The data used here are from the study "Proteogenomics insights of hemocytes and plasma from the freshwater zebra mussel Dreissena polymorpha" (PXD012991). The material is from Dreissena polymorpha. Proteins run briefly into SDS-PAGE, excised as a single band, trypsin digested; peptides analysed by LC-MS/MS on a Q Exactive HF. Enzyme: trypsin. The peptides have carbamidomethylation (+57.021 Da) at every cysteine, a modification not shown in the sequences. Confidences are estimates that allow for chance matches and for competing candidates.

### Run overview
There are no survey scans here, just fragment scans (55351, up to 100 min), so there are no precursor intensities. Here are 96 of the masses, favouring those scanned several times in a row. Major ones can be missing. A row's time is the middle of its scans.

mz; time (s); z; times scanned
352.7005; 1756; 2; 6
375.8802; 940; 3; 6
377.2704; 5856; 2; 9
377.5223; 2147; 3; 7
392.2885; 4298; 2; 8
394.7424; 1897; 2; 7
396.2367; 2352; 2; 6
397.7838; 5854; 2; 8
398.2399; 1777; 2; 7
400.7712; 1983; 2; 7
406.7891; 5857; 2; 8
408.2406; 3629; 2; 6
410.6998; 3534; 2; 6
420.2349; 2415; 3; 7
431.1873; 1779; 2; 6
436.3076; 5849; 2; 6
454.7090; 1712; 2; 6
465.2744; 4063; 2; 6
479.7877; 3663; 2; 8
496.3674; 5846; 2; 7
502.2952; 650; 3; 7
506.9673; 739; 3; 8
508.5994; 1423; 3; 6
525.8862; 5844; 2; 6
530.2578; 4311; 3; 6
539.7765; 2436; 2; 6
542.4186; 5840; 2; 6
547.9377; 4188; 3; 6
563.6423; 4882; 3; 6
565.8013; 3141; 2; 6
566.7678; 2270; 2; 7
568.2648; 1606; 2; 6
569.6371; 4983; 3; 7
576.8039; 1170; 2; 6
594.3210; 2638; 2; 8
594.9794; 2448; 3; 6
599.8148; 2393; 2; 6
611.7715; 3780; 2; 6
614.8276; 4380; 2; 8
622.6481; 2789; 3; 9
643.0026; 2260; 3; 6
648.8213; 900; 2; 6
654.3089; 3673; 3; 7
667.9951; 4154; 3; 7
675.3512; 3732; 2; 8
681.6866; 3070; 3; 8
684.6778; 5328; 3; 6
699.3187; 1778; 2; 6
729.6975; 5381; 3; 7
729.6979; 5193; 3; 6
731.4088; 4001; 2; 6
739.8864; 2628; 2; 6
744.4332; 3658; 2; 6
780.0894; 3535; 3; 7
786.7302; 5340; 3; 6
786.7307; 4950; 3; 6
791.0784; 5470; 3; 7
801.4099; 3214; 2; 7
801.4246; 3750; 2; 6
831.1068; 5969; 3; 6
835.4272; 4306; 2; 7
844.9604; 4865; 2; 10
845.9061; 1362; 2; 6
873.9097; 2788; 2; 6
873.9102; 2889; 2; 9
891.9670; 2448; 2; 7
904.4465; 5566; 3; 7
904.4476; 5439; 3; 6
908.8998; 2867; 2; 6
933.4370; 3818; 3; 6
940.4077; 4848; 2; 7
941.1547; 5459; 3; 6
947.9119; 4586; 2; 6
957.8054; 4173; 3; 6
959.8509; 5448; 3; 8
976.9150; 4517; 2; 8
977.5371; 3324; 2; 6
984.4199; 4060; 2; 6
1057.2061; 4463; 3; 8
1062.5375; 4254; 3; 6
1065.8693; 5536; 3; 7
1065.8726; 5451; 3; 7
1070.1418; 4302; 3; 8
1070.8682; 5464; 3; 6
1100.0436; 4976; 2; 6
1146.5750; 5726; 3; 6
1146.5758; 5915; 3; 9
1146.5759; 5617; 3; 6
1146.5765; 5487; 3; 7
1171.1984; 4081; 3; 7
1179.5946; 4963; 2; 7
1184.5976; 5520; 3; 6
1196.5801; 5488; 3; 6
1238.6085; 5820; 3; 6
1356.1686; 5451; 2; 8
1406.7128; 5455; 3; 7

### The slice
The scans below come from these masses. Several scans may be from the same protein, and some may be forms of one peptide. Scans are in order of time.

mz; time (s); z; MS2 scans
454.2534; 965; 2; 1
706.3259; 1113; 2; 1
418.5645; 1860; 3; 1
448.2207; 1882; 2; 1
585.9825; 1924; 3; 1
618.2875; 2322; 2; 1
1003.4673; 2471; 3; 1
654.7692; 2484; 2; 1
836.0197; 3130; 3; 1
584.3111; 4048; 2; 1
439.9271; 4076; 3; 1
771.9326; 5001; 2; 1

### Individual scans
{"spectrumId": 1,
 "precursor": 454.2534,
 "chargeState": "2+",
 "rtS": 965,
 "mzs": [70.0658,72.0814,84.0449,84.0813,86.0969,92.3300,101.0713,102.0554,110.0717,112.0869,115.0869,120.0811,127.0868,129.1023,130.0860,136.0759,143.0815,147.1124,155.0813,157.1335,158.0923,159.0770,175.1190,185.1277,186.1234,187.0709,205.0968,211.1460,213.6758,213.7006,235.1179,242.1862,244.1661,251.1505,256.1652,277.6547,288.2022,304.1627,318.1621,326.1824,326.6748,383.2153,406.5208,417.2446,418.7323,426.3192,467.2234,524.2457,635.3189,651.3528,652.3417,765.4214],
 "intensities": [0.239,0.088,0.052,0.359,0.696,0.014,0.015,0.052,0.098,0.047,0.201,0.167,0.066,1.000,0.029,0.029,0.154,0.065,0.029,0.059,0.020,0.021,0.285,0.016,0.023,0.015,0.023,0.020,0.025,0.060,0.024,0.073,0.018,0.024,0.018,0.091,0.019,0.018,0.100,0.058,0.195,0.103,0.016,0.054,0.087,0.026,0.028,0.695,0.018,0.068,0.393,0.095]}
Plausible peptides:
* AALKGYER (99%)
Fragment annotation: 84.04 is imm. E-18, 84.08 is imm. K-17, 86.10 is imm. L/I, 102.06 is imm. E, 112.09 is imm. R-17, 115.09 is a2, 136.08 is imm. Y, 143.08 is b2, 157.13 is AL-28 internal, 158.09 is y1-17, 175.12 is y1, 185.13 is AL internal, 186.12 is KG internal, 242.19 is LK internal, 256.17 is b3, 304.16 is y2, 318.16 is y5-17(2+), 326.67 is y5(2+), 383.22 is y6(2+), 418.73 is y7(2+), 467.22 is y3, 524.25 is y4, 635.32 is y5-17, 652.34 is y5, 765.42 is y6

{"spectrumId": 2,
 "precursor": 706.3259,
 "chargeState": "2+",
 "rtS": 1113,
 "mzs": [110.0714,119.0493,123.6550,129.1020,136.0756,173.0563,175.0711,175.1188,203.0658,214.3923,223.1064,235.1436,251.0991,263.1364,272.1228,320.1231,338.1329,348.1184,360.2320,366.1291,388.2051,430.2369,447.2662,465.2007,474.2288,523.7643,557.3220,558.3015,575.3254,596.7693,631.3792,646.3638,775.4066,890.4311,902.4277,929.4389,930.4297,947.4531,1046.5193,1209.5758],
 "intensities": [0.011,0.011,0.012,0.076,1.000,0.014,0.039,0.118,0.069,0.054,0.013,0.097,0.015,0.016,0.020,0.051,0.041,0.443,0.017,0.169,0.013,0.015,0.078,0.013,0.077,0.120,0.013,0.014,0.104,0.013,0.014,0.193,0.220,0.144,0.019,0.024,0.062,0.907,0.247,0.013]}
Plausible peptides:
* SYDVPDNGLEFR (50%)
Fragment annotation: 136.08 is imm. Y, 175.12 is y1, 223.11 is a2, 251.10 is b2, 338.13 is a3, 348.12 is b3-18, 366.13 is b3, 465.20 is b4, 474.23 is y8(2+), 523.76 is y9(2+), 929.44 is y8-18, 930.43 is y8-17, 947.45 is y8, 1046.52 is y9

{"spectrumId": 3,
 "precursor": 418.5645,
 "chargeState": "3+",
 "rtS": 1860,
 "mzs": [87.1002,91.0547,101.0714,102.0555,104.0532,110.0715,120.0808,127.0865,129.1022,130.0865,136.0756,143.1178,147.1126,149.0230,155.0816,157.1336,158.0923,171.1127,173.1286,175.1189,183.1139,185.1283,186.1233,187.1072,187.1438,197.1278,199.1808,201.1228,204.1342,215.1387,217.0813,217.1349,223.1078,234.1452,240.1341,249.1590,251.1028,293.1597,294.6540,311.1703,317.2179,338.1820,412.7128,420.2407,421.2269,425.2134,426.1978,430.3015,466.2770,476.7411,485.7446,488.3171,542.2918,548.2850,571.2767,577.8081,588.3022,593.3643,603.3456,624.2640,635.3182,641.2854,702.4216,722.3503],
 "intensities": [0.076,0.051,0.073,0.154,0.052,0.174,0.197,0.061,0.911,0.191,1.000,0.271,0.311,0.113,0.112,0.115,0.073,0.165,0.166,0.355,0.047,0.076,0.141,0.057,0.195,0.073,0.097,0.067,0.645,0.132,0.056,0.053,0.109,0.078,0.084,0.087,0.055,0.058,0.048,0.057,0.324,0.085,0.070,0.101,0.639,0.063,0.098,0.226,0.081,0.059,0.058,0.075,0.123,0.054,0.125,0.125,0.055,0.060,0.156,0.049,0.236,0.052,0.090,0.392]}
Plausible peptides:
* VAIEPGVPCRR (99%)
Fragment annotation: 102.06 is imm. E, 143.12 is a2, 158.09 is y1-17, 171.11 is b2, 175.12 is y1, 294.65 is y4(2+), 412.71 is y7-17(2+), 421.23 is y7(2+), 476.74 is y8-18(2+), 485.74 is y8(2+), 542.29 is y9(2+), 571.28 is y4-17, 577.81 is y10(2+), 588.30 is y4

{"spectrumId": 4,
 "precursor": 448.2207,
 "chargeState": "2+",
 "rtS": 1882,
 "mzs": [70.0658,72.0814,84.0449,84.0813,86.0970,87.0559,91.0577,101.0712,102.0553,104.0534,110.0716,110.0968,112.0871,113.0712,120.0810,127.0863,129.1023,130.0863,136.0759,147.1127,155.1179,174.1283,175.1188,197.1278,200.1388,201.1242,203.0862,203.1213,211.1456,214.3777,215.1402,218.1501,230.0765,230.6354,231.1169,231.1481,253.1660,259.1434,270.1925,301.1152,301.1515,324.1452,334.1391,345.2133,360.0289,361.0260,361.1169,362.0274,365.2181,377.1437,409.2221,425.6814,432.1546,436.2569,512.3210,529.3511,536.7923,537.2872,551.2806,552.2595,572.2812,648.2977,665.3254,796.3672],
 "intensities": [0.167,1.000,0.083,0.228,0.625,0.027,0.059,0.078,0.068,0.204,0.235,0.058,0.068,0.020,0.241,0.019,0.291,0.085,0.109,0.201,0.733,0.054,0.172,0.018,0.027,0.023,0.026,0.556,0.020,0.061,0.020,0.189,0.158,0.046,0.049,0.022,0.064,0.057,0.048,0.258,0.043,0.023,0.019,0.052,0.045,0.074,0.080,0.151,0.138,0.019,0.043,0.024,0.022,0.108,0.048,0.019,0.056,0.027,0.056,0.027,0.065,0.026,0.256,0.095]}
Plausible peptides:
* VMNDAFAK (99%)
Fragment annotation: 72.08 is imm. V, 84.08 is imm. K-17, 87.06 is imm. N, 104.05 is imm. M, 120.08 is imm. F, 129.10 is y1-18, 130.09 is y1-17, 147.11 is y1, 200.14 is y2-18, 201.12 is y2-17, 203.12 is a2, 218.15 is y2, 230.08 is ND internal, 231.12 is b2, 301.12 is NDA internal, 334.14 is DAF internal, 361.12 is MND internal, 365.22 is y3, 432.15 is MNDA internal, 436.26 is y4, 551.28 is y5, 648.30 is y6-17, 665.33 is y6, 796.37 is y7

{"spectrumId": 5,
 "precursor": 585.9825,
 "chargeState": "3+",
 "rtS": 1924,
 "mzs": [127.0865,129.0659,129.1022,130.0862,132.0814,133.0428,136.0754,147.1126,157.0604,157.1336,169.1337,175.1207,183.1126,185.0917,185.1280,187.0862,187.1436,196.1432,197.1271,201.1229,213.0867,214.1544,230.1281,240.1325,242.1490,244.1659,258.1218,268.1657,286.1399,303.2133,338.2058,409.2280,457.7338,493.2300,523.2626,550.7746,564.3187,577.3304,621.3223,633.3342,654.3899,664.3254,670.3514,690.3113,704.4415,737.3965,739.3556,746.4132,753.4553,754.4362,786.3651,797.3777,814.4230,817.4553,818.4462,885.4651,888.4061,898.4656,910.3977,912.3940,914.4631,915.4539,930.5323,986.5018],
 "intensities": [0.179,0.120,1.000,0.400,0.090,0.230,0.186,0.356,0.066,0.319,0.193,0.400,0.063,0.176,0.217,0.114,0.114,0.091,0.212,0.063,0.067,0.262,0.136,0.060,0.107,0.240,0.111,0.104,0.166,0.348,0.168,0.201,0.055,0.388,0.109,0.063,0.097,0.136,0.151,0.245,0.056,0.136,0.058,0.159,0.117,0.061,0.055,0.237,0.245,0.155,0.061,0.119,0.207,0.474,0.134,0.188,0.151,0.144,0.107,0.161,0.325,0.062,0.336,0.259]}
Plausible peptides:
* TTTIKDAAHPVEVM[+15.9949]VK (90%)
Fragment annotation: 129.10 is y1-18, 130.09 is y1-17, 147.11 is y1, 185.09 is b2-18, 286.14 is b3-18, 409.23 is y7(2+), 621.32 is y5, 670.35 is y12(2+), 817.46 is y7

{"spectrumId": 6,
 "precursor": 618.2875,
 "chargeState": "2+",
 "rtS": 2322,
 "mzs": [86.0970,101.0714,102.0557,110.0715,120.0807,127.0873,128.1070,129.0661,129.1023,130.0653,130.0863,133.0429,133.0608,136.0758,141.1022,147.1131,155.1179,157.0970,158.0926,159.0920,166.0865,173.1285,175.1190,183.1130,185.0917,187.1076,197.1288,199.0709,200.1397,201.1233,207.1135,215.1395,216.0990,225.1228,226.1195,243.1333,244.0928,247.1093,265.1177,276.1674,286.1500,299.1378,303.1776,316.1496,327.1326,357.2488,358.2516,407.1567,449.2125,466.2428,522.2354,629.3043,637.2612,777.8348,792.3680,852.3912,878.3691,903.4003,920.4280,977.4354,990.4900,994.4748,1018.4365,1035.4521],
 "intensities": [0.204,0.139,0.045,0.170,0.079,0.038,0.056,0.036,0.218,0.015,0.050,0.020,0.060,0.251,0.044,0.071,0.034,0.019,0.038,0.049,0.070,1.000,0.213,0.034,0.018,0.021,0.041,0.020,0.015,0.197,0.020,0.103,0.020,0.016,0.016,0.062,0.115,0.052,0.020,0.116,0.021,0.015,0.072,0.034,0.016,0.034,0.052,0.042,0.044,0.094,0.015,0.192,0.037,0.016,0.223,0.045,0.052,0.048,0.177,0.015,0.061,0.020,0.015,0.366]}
Plausible peptides:
* TVDQYYYGAR (99%)
Fragment annotation: 101.07 is imm. Q, 129.07 is GA internal, 136.08 is imm. Y, 158.09 is y1-17, 173.13 is a2, 175.12 is y1, 183.11 is b2-18, 201.12 is b2, 216.10 is DQ-28 internal, 244.09 is DQ internal, 286.15 is y3-17, 299.14 is YY-28 internal, 303.18 is y3, 316.15 is b3, 327.13 is YY internal, 407.16 is DQY internal, 449.21 is y4-17, 466.24 is y4, 629.30 is y5, 792.37 is y6, 903.40 is y7-17, 920.43 is y7, 1035.45 is y8

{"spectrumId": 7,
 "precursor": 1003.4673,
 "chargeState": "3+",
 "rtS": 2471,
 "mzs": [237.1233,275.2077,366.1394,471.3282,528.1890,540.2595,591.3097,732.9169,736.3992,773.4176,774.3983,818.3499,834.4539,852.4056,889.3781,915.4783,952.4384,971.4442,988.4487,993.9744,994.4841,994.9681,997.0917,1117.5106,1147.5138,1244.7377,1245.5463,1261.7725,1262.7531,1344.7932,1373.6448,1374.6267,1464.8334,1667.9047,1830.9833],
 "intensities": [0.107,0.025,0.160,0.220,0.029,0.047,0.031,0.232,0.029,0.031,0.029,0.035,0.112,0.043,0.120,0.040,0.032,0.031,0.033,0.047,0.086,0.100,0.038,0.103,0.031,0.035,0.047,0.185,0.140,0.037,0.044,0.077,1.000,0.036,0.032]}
Plausible peptides:
* EAMGVVQHHDGVSGTEKQEVAYDYAMR with an M+1 precursor (90%)
Fragment annotation: 540.26 is y4, 818.35 is y6, 852.41 is b8, 889.38 is y7, 952.44 is y17(2+), 971.44 is b9-18, 988.45 is y8, 1117.51 is y9, 1245.55 is y10, 1373.64 is y11

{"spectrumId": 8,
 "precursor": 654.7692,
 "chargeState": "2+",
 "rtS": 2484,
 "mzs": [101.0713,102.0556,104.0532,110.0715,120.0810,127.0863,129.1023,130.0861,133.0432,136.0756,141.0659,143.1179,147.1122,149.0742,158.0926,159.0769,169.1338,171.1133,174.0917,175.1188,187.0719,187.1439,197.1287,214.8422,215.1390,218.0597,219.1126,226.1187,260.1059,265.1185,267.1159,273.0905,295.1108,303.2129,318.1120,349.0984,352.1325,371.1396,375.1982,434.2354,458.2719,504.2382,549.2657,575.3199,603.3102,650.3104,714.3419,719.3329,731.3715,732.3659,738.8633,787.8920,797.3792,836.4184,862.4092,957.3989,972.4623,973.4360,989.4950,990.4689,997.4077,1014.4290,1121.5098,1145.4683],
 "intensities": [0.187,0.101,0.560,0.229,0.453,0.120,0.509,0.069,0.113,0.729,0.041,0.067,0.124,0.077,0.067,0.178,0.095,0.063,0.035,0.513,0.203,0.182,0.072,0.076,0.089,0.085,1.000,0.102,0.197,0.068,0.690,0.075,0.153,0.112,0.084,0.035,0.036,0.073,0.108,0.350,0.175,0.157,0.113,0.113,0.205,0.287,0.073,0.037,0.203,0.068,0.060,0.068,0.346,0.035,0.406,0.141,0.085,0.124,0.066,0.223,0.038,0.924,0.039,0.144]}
Plausible peptides:
* YMGCFTDTSAR (99%)
Fragment annotation: 104.05 is imm. M, 120.08 is imm. F, 133.04 is imm. C(cam), 136.08 is imm. Y, 141.07 is SA-18 internal, 158.09 is y1-17, 159.08 is SA internal, 175.12 is y1, 218.06 is GC internal, 267.12 is a2, 295.11 is b2, 349.10 is MGC internal, 352.13 is b3, 434.24 is y4, 549.27 is y5, 650.31 is y6, 797.38 is y7, 997.41 is y9-17, 1014.43 is y9, 1145.47 is y10

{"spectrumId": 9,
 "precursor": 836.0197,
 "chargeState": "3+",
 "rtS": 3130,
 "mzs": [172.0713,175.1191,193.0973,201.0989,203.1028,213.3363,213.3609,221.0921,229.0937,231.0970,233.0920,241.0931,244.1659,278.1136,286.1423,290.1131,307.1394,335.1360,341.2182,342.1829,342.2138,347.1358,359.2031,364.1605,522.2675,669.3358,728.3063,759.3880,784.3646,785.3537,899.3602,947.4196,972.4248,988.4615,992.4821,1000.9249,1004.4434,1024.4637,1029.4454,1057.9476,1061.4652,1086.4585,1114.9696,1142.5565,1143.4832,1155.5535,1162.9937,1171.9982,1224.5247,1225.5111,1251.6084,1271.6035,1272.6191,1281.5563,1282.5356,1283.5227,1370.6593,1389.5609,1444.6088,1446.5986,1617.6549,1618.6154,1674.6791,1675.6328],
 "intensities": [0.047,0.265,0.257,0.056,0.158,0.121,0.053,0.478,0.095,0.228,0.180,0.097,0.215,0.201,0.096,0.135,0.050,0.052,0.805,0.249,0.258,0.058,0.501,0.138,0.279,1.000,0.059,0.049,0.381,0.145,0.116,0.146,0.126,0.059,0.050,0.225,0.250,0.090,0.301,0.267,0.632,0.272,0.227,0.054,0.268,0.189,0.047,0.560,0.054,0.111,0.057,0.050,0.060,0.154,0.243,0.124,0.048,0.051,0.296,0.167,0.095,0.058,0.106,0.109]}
Plausible peptides:
* YGGGGGGGGGGRGDYGYGGYDFYPSR (99%)
Fragment annotation: 172.07 is GGG internal, 175.12 is y1, 193.10 is a2, 221.09 is b2, 229.09 is GGGG internal, 278.11 is b3, 307.14 is a4, 335.14 is b4, 342.18 is y3-17, 359.20 is y3, 522.27 is y4, 669.34 is y5, 784.36 is y6, 947.42 is b13, 972.42 is y18(2+), 1000.92 is y19(2+), 1004.44 is y8, 1029.45 is y20(2+), 1057.95 is y21(2+), 1061.47 is y9, 1086.46 is y22(2+), 1114.97 is y23(2+), 1143.48 is y24(2+), 1162.99 is y25-18(2+), 1172.00 is y25(2+), 1224.52 is y10, 1225.51 is b15, 1281.56 is y11, 1282.54 is b16, 1444.61 is y12

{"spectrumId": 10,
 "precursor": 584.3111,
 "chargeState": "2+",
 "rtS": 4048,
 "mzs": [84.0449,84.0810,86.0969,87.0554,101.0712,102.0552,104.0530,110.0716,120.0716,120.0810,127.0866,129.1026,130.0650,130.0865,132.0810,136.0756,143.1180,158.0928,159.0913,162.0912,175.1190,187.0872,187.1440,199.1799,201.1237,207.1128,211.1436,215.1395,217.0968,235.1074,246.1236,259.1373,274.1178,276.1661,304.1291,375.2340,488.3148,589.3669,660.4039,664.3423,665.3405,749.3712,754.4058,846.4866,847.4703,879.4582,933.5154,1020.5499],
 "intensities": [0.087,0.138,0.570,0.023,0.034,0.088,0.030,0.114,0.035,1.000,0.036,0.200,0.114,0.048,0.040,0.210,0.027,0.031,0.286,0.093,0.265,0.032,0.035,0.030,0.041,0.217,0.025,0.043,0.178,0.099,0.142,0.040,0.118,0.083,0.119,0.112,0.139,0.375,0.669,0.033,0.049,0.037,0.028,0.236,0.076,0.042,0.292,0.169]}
Plausible peptides:
* FSSWATLVTR (99%)
Fragment annotation: 86.10 is imm. L/I, 120.08 is imm. F, 158.09 is y1-17, 159.09 is imm. W, 175.12 is y1, 187.14 is TL-28 internal, 201.12 is VT internal, 207.11 is a2, 215.14 is TL internal, 217.10 is b2-18, 235.11 is b2, 246.12 is SW-28 internal, 259.14 is y2-17, 274.12 is SW internal, 276.17 is y2, 304.13 is b3-18, 375.23 is y3, 488.31 is y4, 589.37 is y5, 660.40 is y6, 846.49 is y7, 933.52 is y8, 1020.55 is y9

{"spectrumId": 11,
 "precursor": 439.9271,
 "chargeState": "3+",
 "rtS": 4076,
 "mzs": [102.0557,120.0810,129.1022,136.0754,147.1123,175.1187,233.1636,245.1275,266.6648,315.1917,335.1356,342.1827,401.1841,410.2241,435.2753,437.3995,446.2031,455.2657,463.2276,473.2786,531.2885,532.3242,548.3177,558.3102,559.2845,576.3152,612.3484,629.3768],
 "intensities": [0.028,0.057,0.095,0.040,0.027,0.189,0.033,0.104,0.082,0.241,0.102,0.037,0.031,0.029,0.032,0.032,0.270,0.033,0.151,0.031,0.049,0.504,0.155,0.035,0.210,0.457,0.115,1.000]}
Plausible peptides:
* KGYNLLPPFIR (99%)
Fragment annotation: 120.08 is imm. F, 136.08 is imm. Y, 175.12 is y1, 245.13 is PF internal, 266.66 is y4(2+), 315.19 is y5(2+), 335.14 is GYN internal, 342.18 is PPF internal, 435.28 is y3, 446.20 is b4-17, 455.27 is LPPF internal, 463.23 is b4, 532.32 is y4, 548.32 is a5, 559.28 is b5-17, 576.32 is b5, 612.35 is y5-17, 629.38 is y5

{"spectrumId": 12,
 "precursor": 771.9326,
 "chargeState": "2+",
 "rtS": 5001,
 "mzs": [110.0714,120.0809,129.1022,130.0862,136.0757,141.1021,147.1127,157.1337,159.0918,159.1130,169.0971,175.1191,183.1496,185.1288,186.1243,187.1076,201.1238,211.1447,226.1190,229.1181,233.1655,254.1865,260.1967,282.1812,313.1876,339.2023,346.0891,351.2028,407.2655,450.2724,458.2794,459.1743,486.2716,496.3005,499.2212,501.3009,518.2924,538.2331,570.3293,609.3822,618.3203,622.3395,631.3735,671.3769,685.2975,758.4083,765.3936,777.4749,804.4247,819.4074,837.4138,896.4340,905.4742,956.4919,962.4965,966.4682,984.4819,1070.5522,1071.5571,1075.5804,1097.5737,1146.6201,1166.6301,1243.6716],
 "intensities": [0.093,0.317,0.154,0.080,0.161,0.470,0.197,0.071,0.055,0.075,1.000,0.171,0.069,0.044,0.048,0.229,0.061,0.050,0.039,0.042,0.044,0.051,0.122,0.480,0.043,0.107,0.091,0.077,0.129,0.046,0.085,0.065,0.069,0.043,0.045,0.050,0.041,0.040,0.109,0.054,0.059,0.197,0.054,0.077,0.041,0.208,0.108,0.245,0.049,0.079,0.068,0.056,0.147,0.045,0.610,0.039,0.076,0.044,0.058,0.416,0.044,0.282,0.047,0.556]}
Plausible peptides:
* VSIPALGFSTYFIK (99%)
Fragment annotation: 120.08 is imm. F, 129.10 is y1-18, 130.09 is y1-17, 136.08 is imm. Y, 147.11 is y1, 157.13 is AL-28 internal, 159.11 is a2, 169.10 is b2-18, 183.15 is IP-28 internal, 185.13 is AL internal, 187.11 is b2, 201.12 is SI internal, 211.14 is IP internal, 260.20 is y2, 282.18 is b3-18, 339.20 is PALG internal, 407.27 is y3, 450.27 is b5-18, 486.27 is PALGF internal, 499.22 is FSTY internal, 570.33 is y4, 622.34 is y11(2+), 671.38 is y5, 758.41 is y6, 905.47 is y7, 962.50 is y8, 1075.58 is y9, 1146.62 is y10, 1243.67 is y11

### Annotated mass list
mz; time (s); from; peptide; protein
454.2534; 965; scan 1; AALKGYER; alpha-mannosidase (A0A9D4M9P2)
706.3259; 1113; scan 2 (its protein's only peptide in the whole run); SYDVPDNGLEFR (only a guess); Uncharacterized protein (A0A9D4GUZ2), if the peptide is right (rests on one peptide)
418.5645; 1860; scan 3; VAIEPGVPCRR; Sorbitol dehydrogenase (A0A9D4KHG1)
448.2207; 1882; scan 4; VMNDAFAK; alpha-mannosidase (A0A9D4M9P2)
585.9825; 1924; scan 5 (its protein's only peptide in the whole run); TTTIKDAAHPVEVM[+15.9949]VK; Uncharacterized protein (A0A9D4I746) (rests on one peptide)
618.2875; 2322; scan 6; TVDQYYYGAR; alpha-mannosidase (A0A9D4M9P2)
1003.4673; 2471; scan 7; EAMGVVQHHDGVSGTEKQEVAYDYAMR with an M+1 precursor; alpha-mannosidase (A0A9D4M9P2)
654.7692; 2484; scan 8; YMGCFTDTSAR; a variant or close relative of EGF-like domain-containing protein (A0A9D4FZI2)
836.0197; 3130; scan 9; YGGGGGGGGGGRGDYGYGGYDFYPSR; RRM domain-containing protein (A0A9D4H026)
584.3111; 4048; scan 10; FSSWATLVTR; alpha-mannosidase (A0A9D4M9P2)
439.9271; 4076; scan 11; KGYNLLPPFIR; Nicotinamide phosphoribosyltransferase (A0A9D4H6T9)
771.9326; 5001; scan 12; VSIPALGFSTYFIK; alpha-mannosidase (A0A9D4M9P2)

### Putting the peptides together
- Scans 1, 4, 6, 7, 10 and 12: 6 peptides of alpha-mannosidase (DPMN_035724, A0A9D4M9P2). These scans cover residues 373-382, 690-697, 730-756, 767-774, 871-884 and 994-1003 of its 1342 residues.